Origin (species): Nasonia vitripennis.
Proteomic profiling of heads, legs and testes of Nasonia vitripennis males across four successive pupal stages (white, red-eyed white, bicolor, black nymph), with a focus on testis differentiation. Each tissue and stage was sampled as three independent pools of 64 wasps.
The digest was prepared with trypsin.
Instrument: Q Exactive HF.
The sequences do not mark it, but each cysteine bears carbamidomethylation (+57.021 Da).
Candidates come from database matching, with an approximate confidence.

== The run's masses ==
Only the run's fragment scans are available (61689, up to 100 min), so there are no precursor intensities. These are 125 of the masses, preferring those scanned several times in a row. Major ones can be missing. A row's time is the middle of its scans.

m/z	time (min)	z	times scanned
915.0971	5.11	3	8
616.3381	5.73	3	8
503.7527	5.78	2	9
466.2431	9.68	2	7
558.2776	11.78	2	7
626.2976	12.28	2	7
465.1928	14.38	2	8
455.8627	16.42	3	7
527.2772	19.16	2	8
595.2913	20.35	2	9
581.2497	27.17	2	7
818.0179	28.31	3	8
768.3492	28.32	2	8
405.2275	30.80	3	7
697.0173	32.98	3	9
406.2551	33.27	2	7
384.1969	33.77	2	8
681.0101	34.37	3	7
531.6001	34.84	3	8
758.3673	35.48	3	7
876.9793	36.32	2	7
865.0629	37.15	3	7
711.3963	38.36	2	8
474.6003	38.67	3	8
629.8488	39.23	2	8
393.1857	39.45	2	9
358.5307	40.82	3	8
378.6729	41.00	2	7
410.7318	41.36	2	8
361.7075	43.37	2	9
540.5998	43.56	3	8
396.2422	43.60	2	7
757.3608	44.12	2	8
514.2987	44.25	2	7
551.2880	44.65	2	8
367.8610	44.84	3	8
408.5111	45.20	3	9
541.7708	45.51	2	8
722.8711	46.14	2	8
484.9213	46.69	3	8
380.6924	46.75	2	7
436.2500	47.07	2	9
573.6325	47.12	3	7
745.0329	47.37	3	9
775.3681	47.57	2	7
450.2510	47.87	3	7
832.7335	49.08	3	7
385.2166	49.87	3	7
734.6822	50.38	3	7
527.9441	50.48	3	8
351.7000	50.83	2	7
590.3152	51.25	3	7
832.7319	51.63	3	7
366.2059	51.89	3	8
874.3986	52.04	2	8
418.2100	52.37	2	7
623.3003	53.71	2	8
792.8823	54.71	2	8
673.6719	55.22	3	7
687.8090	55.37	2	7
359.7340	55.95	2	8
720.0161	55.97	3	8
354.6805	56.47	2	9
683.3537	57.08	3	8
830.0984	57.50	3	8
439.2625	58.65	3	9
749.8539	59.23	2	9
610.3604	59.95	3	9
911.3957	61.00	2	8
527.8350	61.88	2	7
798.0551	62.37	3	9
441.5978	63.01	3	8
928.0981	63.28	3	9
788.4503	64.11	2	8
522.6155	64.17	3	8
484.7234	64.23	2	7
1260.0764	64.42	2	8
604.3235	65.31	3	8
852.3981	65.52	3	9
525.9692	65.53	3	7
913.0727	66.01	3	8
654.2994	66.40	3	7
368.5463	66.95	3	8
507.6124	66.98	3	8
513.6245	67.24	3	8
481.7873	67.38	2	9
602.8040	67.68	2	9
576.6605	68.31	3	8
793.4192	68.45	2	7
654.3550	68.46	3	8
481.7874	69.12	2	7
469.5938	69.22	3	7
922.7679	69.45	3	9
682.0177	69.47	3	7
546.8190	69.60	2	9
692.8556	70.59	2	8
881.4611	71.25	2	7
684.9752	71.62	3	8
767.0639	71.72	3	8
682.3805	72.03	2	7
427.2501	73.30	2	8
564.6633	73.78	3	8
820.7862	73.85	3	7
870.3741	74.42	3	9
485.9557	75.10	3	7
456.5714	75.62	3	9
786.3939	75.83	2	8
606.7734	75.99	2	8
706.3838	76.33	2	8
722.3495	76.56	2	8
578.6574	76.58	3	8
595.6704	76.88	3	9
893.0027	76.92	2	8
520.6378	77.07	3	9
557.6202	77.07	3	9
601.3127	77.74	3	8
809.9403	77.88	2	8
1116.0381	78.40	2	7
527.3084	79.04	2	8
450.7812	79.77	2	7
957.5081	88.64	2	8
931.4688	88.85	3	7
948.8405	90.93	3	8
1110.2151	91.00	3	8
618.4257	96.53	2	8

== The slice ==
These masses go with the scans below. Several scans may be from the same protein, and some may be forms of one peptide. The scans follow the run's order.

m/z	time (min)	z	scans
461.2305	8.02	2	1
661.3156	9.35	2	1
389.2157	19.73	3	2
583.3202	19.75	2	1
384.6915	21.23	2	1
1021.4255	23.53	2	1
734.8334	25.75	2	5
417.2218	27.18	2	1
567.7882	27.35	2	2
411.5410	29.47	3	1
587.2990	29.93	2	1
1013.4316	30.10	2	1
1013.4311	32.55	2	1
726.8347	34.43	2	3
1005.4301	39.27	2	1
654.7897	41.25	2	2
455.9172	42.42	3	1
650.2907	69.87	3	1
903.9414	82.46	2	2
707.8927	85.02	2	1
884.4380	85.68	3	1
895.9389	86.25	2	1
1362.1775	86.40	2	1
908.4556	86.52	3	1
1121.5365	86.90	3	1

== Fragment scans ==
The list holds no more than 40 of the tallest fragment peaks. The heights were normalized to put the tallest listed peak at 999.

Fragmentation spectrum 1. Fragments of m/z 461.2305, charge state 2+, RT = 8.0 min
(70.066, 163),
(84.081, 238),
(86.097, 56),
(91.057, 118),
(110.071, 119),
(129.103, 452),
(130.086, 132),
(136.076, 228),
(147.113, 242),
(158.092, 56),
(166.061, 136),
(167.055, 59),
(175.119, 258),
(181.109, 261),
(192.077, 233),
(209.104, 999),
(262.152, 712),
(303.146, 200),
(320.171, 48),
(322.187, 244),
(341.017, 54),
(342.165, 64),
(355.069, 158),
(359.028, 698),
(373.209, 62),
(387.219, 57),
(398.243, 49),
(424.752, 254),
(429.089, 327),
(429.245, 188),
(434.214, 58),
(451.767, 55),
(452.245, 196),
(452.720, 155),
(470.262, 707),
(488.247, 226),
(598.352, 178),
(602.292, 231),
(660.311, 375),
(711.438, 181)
Assignment: YRNPESR [confident]
Protein: TAR DNA-binding protein 43 (A0A7M7LJ58)
Fragment assignments: imm(P) = 70.066 | imm(Y) = 136.076 | y1-NH3 = 158.092 | y1 = 175.119 | y2 = 262.152 | b2-NH3 = 303.146 | b2 = 320.171 | b3 = 434.214 | prec-NH3(2+) = 452.720 | y4 = 488.247 | y5 = 602.292 | b5 = 660.311
Likely interfering peptide: AHIKPPEK [z=2] - y1 = 147.113 | b2 = 209.104 | b3 = 322.187 | y3 = 373.209 | y4 = 470.262 | y5 = 598.352 | y6 = 711.438

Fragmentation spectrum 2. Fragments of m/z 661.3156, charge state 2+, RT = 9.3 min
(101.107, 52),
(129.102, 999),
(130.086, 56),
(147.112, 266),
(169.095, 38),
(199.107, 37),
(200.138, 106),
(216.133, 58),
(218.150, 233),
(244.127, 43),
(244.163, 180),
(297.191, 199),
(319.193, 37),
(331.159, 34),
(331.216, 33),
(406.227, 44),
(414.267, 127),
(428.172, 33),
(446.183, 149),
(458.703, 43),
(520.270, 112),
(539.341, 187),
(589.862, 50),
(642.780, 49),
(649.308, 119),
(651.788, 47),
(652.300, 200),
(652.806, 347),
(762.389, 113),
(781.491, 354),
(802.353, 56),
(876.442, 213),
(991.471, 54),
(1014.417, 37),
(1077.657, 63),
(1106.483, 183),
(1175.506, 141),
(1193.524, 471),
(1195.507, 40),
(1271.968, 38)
Assignment: KSDDNLENSTAK [confident]
Protein: TAR DNA-binding protein 43 (A0A7M7LJ58)
Fragment assignments: a1 = 101.107 | y1-H2O = 129.102 | y1-NH3 = 130.086 | y1 = 147.112 | b2-NH3 = 199.107 | y2-H2O = 200.138 | b2 = 216.133 | y2 = 218.150 | y3 = 319.193 | b3 = 331.159 | y4 = 406.227 | b4-H2O = 428.172 | b4 = 446.183 | b8(2+) = 458.703 | y5 = 520.270 | y6 = 649.308 | prec-H2O(2+) = 652.300 | prec-NH3(2+) = 652.806 | y7 = 762.389 | b7 = 802.353 | y8 = 876.442 | y9 = 991.471 | y10 = 1106.483 | b11 = 1175.506 | y11 = 1193.524

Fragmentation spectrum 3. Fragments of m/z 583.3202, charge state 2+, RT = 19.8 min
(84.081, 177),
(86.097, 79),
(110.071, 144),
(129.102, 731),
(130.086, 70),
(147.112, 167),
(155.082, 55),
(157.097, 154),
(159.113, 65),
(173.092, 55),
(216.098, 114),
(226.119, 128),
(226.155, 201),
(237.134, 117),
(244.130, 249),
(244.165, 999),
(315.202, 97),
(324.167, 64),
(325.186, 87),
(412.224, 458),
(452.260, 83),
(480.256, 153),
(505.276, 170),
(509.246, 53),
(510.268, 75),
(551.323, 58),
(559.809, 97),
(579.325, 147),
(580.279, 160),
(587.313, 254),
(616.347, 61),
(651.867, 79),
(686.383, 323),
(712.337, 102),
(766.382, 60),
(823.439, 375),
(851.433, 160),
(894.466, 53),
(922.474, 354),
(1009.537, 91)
Assignment: GVSVHVSNAAPK [confident]
Protein: TAR DNA-binding protein 43 (A0A7M7LJ58)
Fragment assignments: imm(K-NH3) = 84.081 | imm(H) = 110.071 | a2 = 129.102 | y1-NH3 = 130.086 | y1 = 147.112 | b2 = 157.097 | b3-H2O = 226.119 | y2-H2O = 226.155 | int. VH = 237.134 | b3 = 244.130 | y2 = 244.165 | y3 = 315.202 | int. SVH = 324.167 | b4-H2O = 325.186 | y8(2+) = 412.224 | a5 = 452.260 | b5 = 480.256 | y10(2+) = 505.276 | b11(2+) = 510.268 | b6 = 579.325 | y6 = 587.313 | y7 = 686.383 | y8 = 823.439 | b9 = 851.433 | b10 = 922.474 | y10 = 1009.537

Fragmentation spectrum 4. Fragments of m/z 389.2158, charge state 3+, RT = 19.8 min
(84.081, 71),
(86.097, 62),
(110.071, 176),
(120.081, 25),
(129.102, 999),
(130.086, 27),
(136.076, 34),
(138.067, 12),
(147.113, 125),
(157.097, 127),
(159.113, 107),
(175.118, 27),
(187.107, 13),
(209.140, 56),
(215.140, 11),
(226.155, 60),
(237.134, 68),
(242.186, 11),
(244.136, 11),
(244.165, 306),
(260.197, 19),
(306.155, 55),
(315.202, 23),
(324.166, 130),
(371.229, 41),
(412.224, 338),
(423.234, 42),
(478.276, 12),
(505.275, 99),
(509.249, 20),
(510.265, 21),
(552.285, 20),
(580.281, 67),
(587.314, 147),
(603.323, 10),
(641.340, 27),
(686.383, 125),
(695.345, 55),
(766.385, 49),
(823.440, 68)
The same neutral mass as scan 3, in a different charge state and at about the same time. The peaks in common include scan 3's y1, y2, y3, y6, y7, y8, y8(2+) and y10(2+).
Assignment: GVSVHVSNAAPK [confident]
Protein: TAR DNA-binding protein 43 (A0A7M7LJ58)
Fragment assignments: imm(K-NH3) = 84.081 | imm(H) = 110.071 | a2 = 129.102 | y1-NH3 = 130.086 | y1 = 147.113 | b2 = 157.097 | int. VS-CO = 159.113 | int. VS = 187.107 | int. VH-CO = 209.140 | y2-H2O = 226.155 | int. VH = 237.134 | y2 = 244.165 | int. SVH-H2O = 306.155 | y3 = 315.202 | int. SVH = 324.166 | y8(2+) = 412.224 | int. VSVH = 423.234 | y10(2+) = 505.275 | b11(2+) = 510.265 | y6 = 587.314 | y7 = 686.383 | y8 = 823.440

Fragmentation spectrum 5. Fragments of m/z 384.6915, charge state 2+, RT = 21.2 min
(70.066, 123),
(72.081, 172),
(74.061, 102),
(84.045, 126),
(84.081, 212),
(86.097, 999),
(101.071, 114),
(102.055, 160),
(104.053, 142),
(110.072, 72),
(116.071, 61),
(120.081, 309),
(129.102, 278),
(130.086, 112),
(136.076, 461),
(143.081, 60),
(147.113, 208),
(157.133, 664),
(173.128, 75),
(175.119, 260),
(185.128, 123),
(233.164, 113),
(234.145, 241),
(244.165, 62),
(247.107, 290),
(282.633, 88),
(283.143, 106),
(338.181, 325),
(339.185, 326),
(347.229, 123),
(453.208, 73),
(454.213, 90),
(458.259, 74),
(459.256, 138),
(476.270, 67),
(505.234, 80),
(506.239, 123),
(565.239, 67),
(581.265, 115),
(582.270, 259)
Assignment: unidentified

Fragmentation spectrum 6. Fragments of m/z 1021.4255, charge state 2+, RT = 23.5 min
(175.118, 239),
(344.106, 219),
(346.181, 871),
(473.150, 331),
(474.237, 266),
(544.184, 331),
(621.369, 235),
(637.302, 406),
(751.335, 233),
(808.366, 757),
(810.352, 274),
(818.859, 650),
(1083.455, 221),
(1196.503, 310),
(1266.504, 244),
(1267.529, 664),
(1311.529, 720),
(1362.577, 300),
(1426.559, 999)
Assignment: GM(+15.99)SGGPIDNNM(+15.99)QGNYQGNR [confident]
Protein: TAR DNA-binding protein 43 (A0A7M7LJ58)
Fragment assignments: y1 = 175.118 | y3 = 346.181 | y4 = 474.237 | y5 = 637.302 | y6 = 751.335 | y7 = 808.366 | y14-NH3(2+) = 810.352 | y14(2+) = 818.859 | y9 = 1083.455 | y11 = 1311.529 | y12 = 1426.559

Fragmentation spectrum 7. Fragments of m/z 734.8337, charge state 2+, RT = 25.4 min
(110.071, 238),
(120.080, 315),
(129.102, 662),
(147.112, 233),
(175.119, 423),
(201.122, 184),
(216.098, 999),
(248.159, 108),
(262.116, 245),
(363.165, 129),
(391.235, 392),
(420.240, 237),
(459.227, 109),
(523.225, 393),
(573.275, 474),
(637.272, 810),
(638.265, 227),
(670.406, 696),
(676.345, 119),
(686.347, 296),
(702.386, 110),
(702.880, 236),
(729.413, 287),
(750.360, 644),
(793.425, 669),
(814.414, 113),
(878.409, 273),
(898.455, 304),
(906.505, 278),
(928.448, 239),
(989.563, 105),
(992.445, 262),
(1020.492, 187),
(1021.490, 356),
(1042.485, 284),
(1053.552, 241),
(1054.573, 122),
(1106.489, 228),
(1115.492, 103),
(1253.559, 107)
Assignment: TNFNNQINSNM(+15.99)R [confident]
Protein: TAR DNA-binding protein 43 (A0A7M7LJ58)
Fragment assignments: imm(F) = 120.080 | y1 = 175.119 | b2 = 216.098 | b3 = 363.165 | y4-CH4SO = 459.227 | y4 = 523.225 | y5-CH4SO = 573.275 | y5 = 637.272 | y6 = 750.360 | y7-CH4SO = 814.414 | y7 = 878.409 | y8 = 992.445 | y9 = 1106.489 | y10 = 1253.559

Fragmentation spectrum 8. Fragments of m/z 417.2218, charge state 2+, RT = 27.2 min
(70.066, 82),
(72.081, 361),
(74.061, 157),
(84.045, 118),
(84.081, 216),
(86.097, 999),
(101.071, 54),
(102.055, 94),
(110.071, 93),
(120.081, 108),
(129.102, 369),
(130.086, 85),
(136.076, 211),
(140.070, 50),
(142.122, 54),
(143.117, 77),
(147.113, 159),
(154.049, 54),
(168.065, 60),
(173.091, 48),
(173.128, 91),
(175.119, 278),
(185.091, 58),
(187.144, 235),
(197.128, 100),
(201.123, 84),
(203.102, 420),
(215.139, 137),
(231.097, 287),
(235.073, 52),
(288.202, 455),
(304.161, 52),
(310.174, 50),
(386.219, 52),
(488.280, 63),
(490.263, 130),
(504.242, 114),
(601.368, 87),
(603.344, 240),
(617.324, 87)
Assignment: TEISDIR [probable]
Protein: cAMP-dependent protein kinase type II regulatory subunit (A0A7M7QZ71)
Fragment assignments: a1 = 74.061 | imm(E-H2O) = 84.045 | imm(L/I) = 86.097 | imm(E) = 102.055 | int. IS-CO = 173.128 | y1 = 175.119 | int. IS = 201.123 | a2 = 203.102 | b2 = 231.097 | y2 = 288.202 | y4 = 490.263 | y5 = 603.344

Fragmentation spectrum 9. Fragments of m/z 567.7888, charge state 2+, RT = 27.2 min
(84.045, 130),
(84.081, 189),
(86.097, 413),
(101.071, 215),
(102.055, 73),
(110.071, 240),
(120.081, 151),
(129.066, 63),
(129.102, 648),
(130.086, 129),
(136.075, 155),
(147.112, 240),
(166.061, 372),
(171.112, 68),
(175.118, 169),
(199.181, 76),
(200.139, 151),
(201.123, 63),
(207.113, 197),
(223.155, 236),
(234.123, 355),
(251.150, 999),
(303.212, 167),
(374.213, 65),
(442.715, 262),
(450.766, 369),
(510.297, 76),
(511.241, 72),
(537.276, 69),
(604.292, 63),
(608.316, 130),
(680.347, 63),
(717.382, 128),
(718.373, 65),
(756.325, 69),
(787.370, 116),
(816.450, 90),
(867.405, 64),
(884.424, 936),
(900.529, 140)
Assignment: LHPPENGWGK [probable]
Protein: TAR DNA-binding protein 43 (A0A7M7LJ58)
Fragment assignments: imm(E-H2O) = 84.045 | imm(K-NH3) = 84.081 | imm(L/I) = 86.097 | imm(E) = 102.055 | imm(H) = 110.071 | y1-H2O = 129.102 | y1-NH3 = 130.086 | y1 = 147.112 | a2 = 223.155 | b2 = 251.150 | y8(2+) = 442.715 | y9(2+) = 511.241 | y7 = 787.370 | y8-NH3 = 867.405 | y8 = 884.424

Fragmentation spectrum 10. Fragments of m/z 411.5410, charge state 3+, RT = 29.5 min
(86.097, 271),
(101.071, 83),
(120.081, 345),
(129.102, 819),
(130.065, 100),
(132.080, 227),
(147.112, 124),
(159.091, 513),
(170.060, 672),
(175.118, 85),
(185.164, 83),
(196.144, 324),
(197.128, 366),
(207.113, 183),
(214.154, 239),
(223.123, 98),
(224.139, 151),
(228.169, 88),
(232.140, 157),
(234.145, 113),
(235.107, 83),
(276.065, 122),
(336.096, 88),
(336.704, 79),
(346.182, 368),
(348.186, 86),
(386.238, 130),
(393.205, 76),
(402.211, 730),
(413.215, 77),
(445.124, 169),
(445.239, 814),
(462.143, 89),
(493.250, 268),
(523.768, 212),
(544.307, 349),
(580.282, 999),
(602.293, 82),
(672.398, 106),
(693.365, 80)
Assignment: WCDVKVPNSK [confident]
Protein: TAR DNA-binding protein 43 (A0A7M7LJ58)
Fragment assignments: y1-H2O = 129.102 | y1 = 147.112 | imm(W) = 159.091 | y4(2+) = 223.123 | y2 = 234.145 | y6(2+) = 336.704 | y3 = 348.186 | y7(2+) = 386.238 | y4 = 445.239 | b3 = 462.143 | y9(2+) = 523.768 | y5 = 544.307 | y6 = 672.398
Likely interfering peptide: QLSFNGR [z=2] - y1 = 175.118 | y2 = 232.140 | y3 = 346.182 | y4 = 493.250 | y5 = 580.282 | y6 = 693.365

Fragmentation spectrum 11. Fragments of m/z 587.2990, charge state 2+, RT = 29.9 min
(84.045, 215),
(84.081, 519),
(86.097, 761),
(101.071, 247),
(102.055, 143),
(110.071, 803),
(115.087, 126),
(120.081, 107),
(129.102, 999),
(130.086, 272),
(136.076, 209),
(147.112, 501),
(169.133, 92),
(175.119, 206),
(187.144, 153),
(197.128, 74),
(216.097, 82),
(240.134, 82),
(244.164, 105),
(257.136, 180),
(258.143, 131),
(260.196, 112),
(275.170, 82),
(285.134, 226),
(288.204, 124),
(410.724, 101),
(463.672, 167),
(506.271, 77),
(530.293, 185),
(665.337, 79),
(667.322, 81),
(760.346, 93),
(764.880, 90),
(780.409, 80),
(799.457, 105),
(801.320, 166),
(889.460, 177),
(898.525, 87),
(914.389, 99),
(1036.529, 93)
Assignment: HFSDGEQIIK [confident]
Protein: cAMP-dependent protein kinase type II regulatory subunit (A0A7M7QZ71)
Fragment assignments: imm(E-H2O) = 84.045 | imm(K-NH3) = 84.081 | imm(L/I) = 86.097 | imm(Q) = 101.071 | imm(E) = 102.055 | imm(H) = 110.071 | imm(F) = 120.081 | y1-H2O = 129.102 | y1-NH3 = 130.086 | y1 = 147.112 | a2 = 257.136 | y2 = 260.196 | b2 = 285.134 | b7 = 801.320 | y8 = 889.460 | b8 = 914.389 | y9 = 1036.529

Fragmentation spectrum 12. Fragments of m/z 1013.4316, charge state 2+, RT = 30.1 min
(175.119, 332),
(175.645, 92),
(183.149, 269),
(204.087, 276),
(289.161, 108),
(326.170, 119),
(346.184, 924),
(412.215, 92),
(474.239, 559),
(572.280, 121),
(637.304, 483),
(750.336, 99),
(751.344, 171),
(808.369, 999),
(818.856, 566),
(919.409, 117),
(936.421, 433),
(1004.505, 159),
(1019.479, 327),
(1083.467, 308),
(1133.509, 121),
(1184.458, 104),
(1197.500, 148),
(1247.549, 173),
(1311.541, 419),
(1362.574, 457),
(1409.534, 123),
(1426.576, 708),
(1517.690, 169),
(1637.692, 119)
Relative to scan 6, this peptide measures about 15.99 Da lighter. Recurring here: that scan's y4, y5, y6, y7, y9, y11, y12 and y14(2+).
Assignment: GMSGGPIDNNM(+15.99)QGNYQGNR [confident]
Protein: TAR DNA-binding protein 43 (A0A7M7LJ58)
Fragment assignments: y1 = 175.119 | y2 = 289.161 | int. PID = 326.170 | y3 = 346.184 | y4 = 474.239 | y5 = 637.304 | y6 = 751.344 | y7 = 808.369 | y14(2+) = 818.856 | y17(2+) = 919.409 | y8 = 936.421 | y9 = 1083.467 | y10-CH4SO = 1133.509 | y10 = 1197.500 | y11-CH4SO = 1247.549 | y11 = 1311.541 | y12-CH4SO = 1362.574 | y12-NH3 = 1409.534 | y12 = 1426.576

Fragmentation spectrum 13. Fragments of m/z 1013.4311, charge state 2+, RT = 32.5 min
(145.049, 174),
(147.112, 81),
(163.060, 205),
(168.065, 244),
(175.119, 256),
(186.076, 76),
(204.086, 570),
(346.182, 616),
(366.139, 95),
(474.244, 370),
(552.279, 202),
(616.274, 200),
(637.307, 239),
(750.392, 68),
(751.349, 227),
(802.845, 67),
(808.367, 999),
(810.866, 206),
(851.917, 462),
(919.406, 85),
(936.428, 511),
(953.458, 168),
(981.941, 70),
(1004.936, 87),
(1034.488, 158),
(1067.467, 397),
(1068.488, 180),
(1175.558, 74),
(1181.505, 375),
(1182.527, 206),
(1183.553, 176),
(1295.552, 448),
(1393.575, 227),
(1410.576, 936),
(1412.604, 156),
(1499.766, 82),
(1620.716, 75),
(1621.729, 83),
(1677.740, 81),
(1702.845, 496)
The same precursor as scan 12, but 2 min later. A modification may sit on another residue here, which would move the fragments between the two sites. The peaks in common include that scan's y1, y3, y4, y5, y6, y7 and y8.
Assignment: GM(+15.99)SGGPIDNNMQGNYQGNR [confident]
Protein: TAR DNA-binding protein 43 (A0A7M7LJ58)
Fragment assignments: y1 = 175.119 | y3 = 346.182 | y4 = 474.244 | b7-CH4SO = 552.279 | b7 = 616.274 | y5 = 637.307 | y6 = 751.349 | y7 = 808.367 | y14(2+) = 810.866 | y8-NH3 = 919.406 | y8 = 936.428 | y9 = 1067.467 | y10 = 1181.505 | y11 = 1295.552 | y12 = 1410.576 | y14 = 1620.716 | y14+i = 1621.729 | y15 = 1677.740

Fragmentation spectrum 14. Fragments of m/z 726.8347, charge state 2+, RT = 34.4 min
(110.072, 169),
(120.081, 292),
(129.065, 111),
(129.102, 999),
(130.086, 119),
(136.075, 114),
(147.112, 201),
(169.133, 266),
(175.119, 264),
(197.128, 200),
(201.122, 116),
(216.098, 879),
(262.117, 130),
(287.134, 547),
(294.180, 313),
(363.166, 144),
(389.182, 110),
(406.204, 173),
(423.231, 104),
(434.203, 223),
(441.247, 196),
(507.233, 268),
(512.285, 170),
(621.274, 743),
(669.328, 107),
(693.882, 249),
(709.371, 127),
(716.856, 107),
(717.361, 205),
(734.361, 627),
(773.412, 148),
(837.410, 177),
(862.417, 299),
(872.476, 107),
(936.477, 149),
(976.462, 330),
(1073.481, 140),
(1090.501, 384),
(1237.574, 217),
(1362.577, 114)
Relative to scan 7, the neutral mass is about 16.00 Da lighter. The peaks in common include scan 7's b2, b3 and y1. Moved by the same mass: scan 7's y4 to 507.233, y5 to 621.274, y6 to 734.361, y7 to 862.417, y8 to 976.462.
Assignment: TNFNNQINSNMR [confident]
Protein: TAR DNA-binding protein 43 (A0A7M7LJ58)
Fragment assignments: imm(F) = 120.081 | y1 = 175.119 | b2 = 216.098 | int. NF = 262.117 | b3 = 363.166 | y4 = 507.233 | y5 = 621.274 | y6 = 734.361 | y7 = 862.417 | y8 = 976.462 | y9-NH3 = 1073.481 | y9 = 1090.501 | y10 = 1237.574

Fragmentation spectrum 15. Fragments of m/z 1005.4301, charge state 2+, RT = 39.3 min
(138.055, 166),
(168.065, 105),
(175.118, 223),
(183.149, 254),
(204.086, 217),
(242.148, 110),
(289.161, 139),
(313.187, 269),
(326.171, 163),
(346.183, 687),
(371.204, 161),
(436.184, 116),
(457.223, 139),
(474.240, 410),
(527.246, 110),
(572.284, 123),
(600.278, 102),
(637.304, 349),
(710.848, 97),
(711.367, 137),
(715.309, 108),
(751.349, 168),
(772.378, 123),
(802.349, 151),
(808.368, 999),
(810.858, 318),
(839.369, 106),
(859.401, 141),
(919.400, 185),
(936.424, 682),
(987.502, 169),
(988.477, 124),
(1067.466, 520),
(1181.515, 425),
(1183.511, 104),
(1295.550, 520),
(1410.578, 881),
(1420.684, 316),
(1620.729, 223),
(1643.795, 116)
Against scan 13, this peptide measures about 16.00 Da lighter. Shared peaks include that scan's y7, y8, y9, y10, y11, y12, y14 and y14(2+). Shifted by that mass: that scan's b7 to 600.278.
Assignment: GMSGGPIDNNMQGNYQGNR [confident]
Protein: TAR DNA-binding protein 43 (A0A7M7LJ58)
Fragment assignments: y1 = 175.118 | y2 = 289.161 | int. PID = 326.171 | y3 = 346.183 | y4 = 474.240 | a7 = 572.284 | b7 = 600.278 | y5 = 637.304 | b8 = 715.309 | y6 = 751.349 | y14-NH3(2+) = 802.349 | y7 = 808.368 | y14(2+) = 810.858 | y15(2+) = 839.369 | y8-NH3 = 919.400 | y8 = 936.424 | y9 = 1067.466 | y10 = 1181.515 | y11 = 1295.550 | y12 = 1410.578 | y14 = 1620.729

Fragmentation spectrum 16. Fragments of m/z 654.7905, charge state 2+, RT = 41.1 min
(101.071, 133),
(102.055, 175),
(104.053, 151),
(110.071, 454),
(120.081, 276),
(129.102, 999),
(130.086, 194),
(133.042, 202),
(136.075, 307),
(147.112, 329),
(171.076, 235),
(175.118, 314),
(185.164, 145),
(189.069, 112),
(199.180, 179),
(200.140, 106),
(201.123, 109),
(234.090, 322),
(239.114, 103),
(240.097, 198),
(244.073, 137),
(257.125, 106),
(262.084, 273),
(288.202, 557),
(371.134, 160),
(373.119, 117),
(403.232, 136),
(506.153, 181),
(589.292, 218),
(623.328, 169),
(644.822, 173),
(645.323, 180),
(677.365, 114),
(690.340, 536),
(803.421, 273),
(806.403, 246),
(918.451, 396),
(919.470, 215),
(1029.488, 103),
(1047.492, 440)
Assignment: CTEDLTADDLR [confident]
Protein: TAR DNA-binding protein 43 (A0A7M7LJ58)
Fragment assignments: imm(E) = 102.055 | a1 = 133.042 | y1 = 175.118 | a2 = 234.090 | b2-H2O = 244.073 | b2 = 262.084 | y2 = 288.202 | b3-H2O = 373.119 | y3 = 403.232 | b4 = 506.153 | y5 = 589.292 | y6 = 690.340 | y7 = 803.421 | y8 = 918.451 | y9-H2O = 1029.488 | y9 = 1047.492

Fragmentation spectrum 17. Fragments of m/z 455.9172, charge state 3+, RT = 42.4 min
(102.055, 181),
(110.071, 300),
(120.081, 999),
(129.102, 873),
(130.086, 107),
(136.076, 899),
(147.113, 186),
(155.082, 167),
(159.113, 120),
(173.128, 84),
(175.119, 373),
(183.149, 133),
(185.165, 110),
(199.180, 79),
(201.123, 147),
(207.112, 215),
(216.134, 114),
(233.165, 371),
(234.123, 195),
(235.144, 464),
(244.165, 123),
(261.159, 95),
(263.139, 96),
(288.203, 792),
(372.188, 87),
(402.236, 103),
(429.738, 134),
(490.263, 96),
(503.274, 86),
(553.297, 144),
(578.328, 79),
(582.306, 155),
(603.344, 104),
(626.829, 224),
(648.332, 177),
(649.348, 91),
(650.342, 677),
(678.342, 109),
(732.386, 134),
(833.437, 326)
Against scan 8, the neutral mass is about 532.30 Da heavier. The peaks in common include scan 8's y1, y2, y4 and y5.
Assignment: IFGSKTEISDIR [confident]
Protein: cAMP-dependent protein kinase type II regulatory subunit (A0A7M7QZ71)
Fragment assignments: imm(E) = 102.055 | imm(F) = 120.081 | y1 = 175.119 | a2 = 233.165 | b2 = 261.159 | y2 = 288.203 | b8-H2O(2+) = 429.738 | y4 = 490.263 | y10(2+) = 553.297 | y5 = 603.344 | y11(2+) = 626.829 | y6 = 732.386 | y7 = 833.437

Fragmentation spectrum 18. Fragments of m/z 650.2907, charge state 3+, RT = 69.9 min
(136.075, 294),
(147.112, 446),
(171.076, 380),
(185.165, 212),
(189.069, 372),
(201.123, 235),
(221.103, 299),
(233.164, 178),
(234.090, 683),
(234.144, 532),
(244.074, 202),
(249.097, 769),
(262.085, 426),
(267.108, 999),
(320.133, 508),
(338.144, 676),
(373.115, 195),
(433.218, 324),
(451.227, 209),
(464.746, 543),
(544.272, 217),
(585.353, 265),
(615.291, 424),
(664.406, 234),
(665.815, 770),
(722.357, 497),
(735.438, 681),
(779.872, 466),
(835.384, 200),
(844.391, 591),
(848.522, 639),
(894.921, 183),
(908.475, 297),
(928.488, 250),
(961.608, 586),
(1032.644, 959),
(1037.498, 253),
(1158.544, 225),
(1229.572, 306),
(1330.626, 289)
Against scan 16, this peptide measures about 640.28 Da heavier. The peaks in common include scan 16's b2. Moved by the same mass: that scan's y2 to 928.488 (y7 here), y5 to 1229.572 (y10 here), y6 to 1330.626 (y11 here).
Assignment: CTEDLTADDLRDYFSK [confident]
Protein: TAR DNA-binding protein 43 (A0A7M7LJ58)
Fragment assignments: imm(Y) = 136.075 | y1 = 147.112 | a2 = 234.090 | y2 = 234.144 | b2-H2O = 244.074 | b2 = 262.085 | b3-H2O = 373.115 | y7(2+) = 464.746 | y4 = 544.272 | y10(2+) = 615.291 | y11(2+) = 665.815 | y12(2+) = 722.357 | y13(2+) = 779.872 | y14-H2O(2+) = 835.384 | y14(2+) = 844.391 | y15(2+) = 894.921 | y7 = 928.488 | y9 = 1158.544 | y10 = 1229.572 | y11 = 1330.626
Likely interfering peptide: EHALLAFTLGVK [z=2] - b2 = 267.108 | b3 = 338.144 | b4 = 451.227 | y7 = 735.438 | y8 = 848.522 | y9 = 961.608 | y10 = 1032.644

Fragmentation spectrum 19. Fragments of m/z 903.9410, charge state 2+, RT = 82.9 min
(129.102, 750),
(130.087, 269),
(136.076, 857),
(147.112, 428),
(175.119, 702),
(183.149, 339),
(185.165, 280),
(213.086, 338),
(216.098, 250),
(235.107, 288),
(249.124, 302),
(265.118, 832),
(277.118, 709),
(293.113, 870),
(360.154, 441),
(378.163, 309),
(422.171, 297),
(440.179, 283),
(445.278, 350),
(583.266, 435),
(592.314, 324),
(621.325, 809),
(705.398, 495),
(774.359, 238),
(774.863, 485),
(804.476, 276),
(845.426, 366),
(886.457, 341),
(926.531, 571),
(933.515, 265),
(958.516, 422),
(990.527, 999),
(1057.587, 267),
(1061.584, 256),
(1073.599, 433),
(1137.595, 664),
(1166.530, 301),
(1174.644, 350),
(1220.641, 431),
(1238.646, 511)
Assignment: EYFETFGEVLM(+15.99)AQVK [probable]
Protein: TAR DNA-binding protein 43 (A0A7M7LJ58)
Fragment assignments: y1-H2O = 129.102 | y1-NH3 = 130.087 | imm(Y) = 136.076 | y1 = 147.112 | int. TF = 249.124 | a2 = 265.118 | int. FE = 277.118 | b2 = 293.113 | int. FET-H2O = 360.154 | int. FET = 378.163 | b3-H2O = 422.171 | b3 = 440.179 | y4 = 445.278 | y5 = 592.314 | y6 = 705.398 | y7 = 804.476 | y9-CH4SO = 926.531 | y8 = 933.515 | y9 = 990.527 | y10-CH4SO = 1073.599 | y10 = 1137.595 | y11-CH4SO = 1174.644 | y11-H2O = 1220.641 | y11 = 1238.646

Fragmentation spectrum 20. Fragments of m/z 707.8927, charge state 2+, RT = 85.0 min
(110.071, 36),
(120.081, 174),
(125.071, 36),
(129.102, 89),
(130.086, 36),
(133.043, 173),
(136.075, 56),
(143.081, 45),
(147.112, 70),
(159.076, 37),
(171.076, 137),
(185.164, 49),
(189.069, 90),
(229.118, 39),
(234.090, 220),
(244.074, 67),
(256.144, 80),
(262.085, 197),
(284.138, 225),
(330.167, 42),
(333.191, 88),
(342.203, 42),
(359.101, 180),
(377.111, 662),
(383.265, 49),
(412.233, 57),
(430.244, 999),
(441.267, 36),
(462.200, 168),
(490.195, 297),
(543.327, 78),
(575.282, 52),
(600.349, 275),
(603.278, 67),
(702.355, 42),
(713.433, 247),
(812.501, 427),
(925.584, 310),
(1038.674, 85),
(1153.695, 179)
Assignment: CTDLIVLGLPWK [confident]
Protein: TAR DNA-binding protein 43 (A0A7M7LJ58)
Fragment assignments: y1-H2O = 129.102 | y1-NH3 = 130.086 | a1 = 133.043 | y1 = 147.112 | int. DL = 229.118 | a2 = 234.090 | b2-H2O = 244.074 | int. PW-CO = 256.144 | b2 = 262.085 | int. PW = 284.138 | int. TDL = 330.167 | y2 = 333.191 | int. DLI = 342.203 | b3-H2O = 359.101 | b3 = 377.111 | int. IVLG = 383.265 | y3-H2O = 412.233 | y3 = 430.244 | int. DLIV = 441.267 | a4 = 462.200 | b4 = 490.195 | y4 = 543.327 | a5 = 575.282 | y5 = 600.349 | b5 = 603.278 | y6 = 713.433 | y7 = 812.501 | y8 = 925.584 | y9 = 1038.674 | y10 = 1153.695

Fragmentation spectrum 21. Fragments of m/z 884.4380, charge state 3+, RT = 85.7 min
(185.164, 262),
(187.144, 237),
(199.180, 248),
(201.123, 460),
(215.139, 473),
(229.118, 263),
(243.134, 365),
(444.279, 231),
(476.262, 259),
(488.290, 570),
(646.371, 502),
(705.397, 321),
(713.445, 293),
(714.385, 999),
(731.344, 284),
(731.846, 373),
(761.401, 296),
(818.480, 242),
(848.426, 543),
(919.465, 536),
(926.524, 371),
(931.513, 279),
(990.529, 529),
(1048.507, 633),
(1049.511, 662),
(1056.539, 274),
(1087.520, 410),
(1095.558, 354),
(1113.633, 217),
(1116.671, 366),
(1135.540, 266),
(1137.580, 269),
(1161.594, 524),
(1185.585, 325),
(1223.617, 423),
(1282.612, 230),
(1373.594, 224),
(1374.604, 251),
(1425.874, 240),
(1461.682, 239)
Assignment: TTEQNLREYFETFGEVLM(+15.99)AQVK selected as M+2 [probable]
Protein: TAR DNA-binding protein 43 (A0A7M7LJ58)
Fragment assignments: y6 = 705.397 | y9 = 990.529 | y18(2+) = 1095.558 | b9 = 1135.540 | b10 = 1282.612

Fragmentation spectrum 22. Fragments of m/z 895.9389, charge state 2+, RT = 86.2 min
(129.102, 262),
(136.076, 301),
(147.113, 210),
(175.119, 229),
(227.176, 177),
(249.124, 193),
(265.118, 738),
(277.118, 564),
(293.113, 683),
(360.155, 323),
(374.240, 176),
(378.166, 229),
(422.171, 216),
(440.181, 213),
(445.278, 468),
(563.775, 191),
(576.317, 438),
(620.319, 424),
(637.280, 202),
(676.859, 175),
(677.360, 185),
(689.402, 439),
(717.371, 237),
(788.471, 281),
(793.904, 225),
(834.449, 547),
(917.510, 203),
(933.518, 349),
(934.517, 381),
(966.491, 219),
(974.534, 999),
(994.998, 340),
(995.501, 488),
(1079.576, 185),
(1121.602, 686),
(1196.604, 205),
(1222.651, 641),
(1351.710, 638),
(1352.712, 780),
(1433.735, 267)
Relative to scan 19, the neutral mass is about 16.00 Da lighter. Shared peaks include that scan's b2, b3, y1 and y4. Moved by the same mass: scan 19's y5 to 576.317, y6 to 689.402, y7 to 788.471, y8 to 917.510, y9 to 974.534.
Assignment: EYFETFGEVLMAQVK [confident]
Protein: TAR DNA-binding protein 43 (A0A7M7LJ58)
Fragment assignments: y1-H2O = 129.102 | imm(Y) = 136.076 | y1 = 147.113 | int. TF = 249.124 | a2 = 265.118 | int. FE = 277.118 | b2 = 293.113 | int. FET-H2O = 360.155 | y3 = 374.240 | int. FET = 378.166 | b3-H2O = 422.171 | b3 = 440.181 | y4 = 445.278 | y5 = 576.317 | y6 = 689.402 | y7 = 788.471 | y8 = 917.510 | y9 = 974.534 | y10 = 1121.602 | y11 = 1222.651

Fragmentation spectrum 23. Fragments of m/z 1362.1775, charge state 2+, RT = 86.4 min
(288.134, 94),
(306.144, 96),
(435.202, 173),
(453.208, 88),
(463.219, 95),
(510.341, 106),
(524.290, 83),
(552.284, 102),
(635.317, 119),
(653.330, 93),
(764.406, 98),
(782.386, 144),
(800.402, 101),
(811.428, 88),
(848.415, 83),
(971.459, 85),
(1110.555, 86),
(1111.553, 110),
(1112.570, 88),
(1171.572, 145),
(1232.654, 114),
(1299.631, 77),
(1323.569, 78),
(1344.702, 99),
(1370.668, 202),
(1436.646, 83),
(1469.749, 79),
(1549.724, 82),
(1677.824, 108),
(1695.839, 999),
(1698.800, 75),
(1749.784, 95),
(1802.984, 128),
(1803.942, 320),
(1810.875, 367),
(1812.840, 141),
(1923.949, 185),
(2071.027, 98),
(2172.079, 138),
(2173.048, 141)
Assignment: AFSFVTFLDPEVAQSLCGEDHIIK [confident]
Protein: TAR DNA-binding protein 43 (A0A7M7LJ58)
Fragment assignments: b3-H2O = 288.134 | b3 = 306.144 | b4-H2O = 435.202 | b4 = 453.208 | y4 = 510.341 | a5 = 524.290 | b5 = 552.284 | b6-H2O = 635.317 | b6 = 653.330 | b7-H2O = 782.386 | b7 = 800.402 | y7 = 811.428 | y15(2+) = 848.415 | y8 = 971.459 | y10 = 1171.572 | y11 = 1299.631 | y12 = 1370.668 | y13 = 1469.749 | y15-H2O = 1677.824 | y15 = 1695.839 | y16 = 1810.875 | y17 = 1923.949 | y18 = 2071.027 | y19 = 2172.079

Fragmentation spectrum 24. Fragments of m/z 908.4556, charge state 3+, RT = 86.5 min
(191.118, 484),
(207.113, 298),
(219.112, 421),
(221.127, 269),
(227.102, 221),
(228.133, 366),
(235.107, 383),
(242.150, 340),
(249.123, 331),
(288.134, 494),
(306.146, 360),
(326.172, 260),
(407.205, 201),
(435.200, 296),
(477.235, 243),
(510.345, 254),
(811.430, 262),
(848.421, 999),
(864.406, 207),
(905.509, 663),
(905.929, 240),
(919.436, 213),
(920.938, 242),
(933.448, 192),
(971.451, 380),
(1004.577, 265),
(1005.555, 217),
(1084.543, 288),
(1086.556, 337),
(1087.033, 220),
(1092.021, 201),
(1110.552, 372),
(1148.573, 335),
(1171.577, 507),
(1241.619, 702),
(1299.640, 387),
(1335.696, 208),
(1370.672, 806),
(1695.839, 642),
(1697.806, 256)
The same neutral mass as scan 23, in a different charge state and at about the same time. Recurring here: scan 23's y4, y7, y8, y10, y11, y12, y15 and y15(2+).
Assignment: AFSFVTFLDPEVAQSLCGEDHIIK [confident]
Protein: TAR DNA-binding protein 43 (A0A7M7LJ58)
Fragment assignments: a2 = 191.118 | int. FS-CO = 207.113 | b2 = 219.112 | int. TF-CO = 221.127 | int. PE = 227.102 | int. FS = 235.107 | int. TF = 249.123 | b3-H2O = 288.134 | b3 = 306.146 | int. LDP = 326.172 | b4-H2O = 435.200 | y8-H2O(2+) = 477.235 | y4 = 510.345 | y7 = 811.430 | y15(2+) = 848.421 | y16(2+) = 905.929 | y8 = 971.451 | y9 = 1084.543 | y19(2+) = 1086.556 | y10 = 1171.577 | y11 = 1299.640 | y12 = 1370.672 | y15 = 1695.839

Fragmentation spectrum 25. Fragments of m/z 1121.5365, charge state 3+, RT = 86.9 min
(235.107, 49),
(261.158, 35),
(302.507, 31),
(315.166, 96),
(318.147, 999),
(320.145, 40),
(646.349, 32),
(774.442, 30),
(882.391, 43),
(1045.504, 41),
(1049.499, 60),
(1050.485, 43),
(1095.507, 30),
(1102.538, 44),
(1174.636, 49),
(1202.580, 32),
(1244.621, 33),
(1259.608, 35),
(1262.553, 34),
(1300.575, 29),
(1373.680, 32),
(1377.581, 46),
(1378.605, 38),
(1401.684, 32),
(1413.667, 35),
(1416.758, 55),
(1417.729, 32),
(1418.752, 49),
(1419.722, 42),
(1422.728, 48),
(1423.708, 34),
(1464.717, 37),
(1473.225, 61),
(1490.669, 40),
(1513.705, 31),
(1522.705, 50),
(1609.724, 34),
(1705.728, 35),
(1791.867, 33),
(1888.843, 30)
Assignment: unassigned

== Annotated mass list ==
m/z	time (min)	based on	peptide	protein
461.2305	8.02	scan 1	YRNPESR	TAR DNA-binding protein 43 (A0A7M7LJ58)
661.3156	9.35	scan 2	KSDDNLENSTAK	TAR DNA-binding protein 43 (A0A7M7LJ58)
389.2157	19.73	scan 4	GVSVHVSNAAPK	TAR DNA-binding protein 43 (A0A7M7LJ58)
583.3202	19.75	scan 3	GVSVHVSNAAPK	TAR DNA-binding protein 43 (A0A7M7LJ58)
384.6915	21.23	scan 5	unlabelled	-
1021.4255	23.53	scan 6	GM(+15.99)SGGPIDNNM(+15.99)QGNYQGNR	TAR DNA-binding protein 43 (A0A7M7LJ58)
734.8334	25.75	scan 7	TNFNNQINSNM(+15.99)R	TAR DNA-binding protein 43 (A0A7M7LJ58)
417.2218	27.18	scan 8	TEISDIR	cAMP-dependent protein kinase type II regulatory subunit (A0A7M7QZ71)
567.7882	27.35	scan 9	LHPPENGWGK	TAR DNA-binding protein 43 (A0A7M7LJ58)
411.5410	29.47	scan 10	WCDVKVPNSK	TAR DNA-binding protein 43 (A0A7M7LJ58)
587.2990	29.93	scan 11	HFSDGEQIIK	cAMP-dependent protein kinase type II regulatory subunit (A0A7M7QZ71)
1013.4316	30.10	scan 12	GMSGGPIDNNM(+15.99)QGNYQGNR	TAR DNA-binding protein 43 (A0A7M7LJ58)
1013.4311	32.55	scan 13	GM(+15.99)SGGPIDNNMQGNYQGNR	TAR DNA-binding protein 43 (A0A7M7LJ58)
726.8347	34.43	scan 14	TNFNNQINSNMR	TAR DNA-binding protein 43 (A0A7M7LJ58)
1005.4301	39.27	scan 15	GMSGGPIDNNMQGNYQGNR	TAR DNA-binding protein 43 (A0A7M7LJ58)
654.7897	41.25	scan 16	CTEDLTADDLR	TAR DNA-binding protein 43 (A0A7M7LJ58)
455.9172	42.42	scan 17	IFGSKTEISDIR	cAMP-dependent protein kinase type II regulatory subunit (A0A7M7QZ71)
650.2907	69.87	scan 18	CTEDLTADDLRDYFSK	TAR DNA-binding protein 43 (A0A7M7LJ58)
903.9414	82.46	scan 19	EYFETFGEVLM(+15.99)AQVK	TAR DNA-binding protein 43 (A0A7M7LJ58)
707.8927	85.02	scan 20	CTDLIVLGLPWK	TAR DNA-binding protein 43 (A0A7M7LJ58)
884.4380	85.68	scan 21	TTEQNLREYFETFGEVLM(+15.99)AQVK selected as M+2	TAR DNA-binding protein 43 (A0A7M7LJ58)
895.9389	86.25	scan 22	EYFETFGEVLMAQVK	TAR DNA-binding protein 43 (A0A7M7LJ58)
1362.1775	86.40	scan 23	AFSFVTFLDPEVAQSLCGEDHIIK	TAR DNA-binding protein 43 (A0A7M7LJ58)
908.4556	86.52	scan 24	AFSFVTFLDPEVAQSLCGEDHIIK	TAR DNA-binding protein 43 (A0A7M7LJ58)
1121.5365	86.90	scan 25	unlabelled	-

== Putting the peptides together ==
- Scans 1, 2, 3, 4, 6, 7, 9, 10, 12, 13, 14, 15, 16, 18, 19, 20, 21, 22, 23 and 24: 13 peptides of TAR DNA-binding protein 43 (A0A7M7LJ58). These scans cover residues 42-48, 60-69, 83-94, 104-137, 173-182, 198-213, 228-263, 270-281 and 284-302 of its 476 residues.
- Scans 8, 11 and 17: 3 peptides of cAMP-dependent protein kinase type II regulatory subunit (A0A7M7QZ71). These scans cover residues 317-326 and 421-432 of its 432 residues.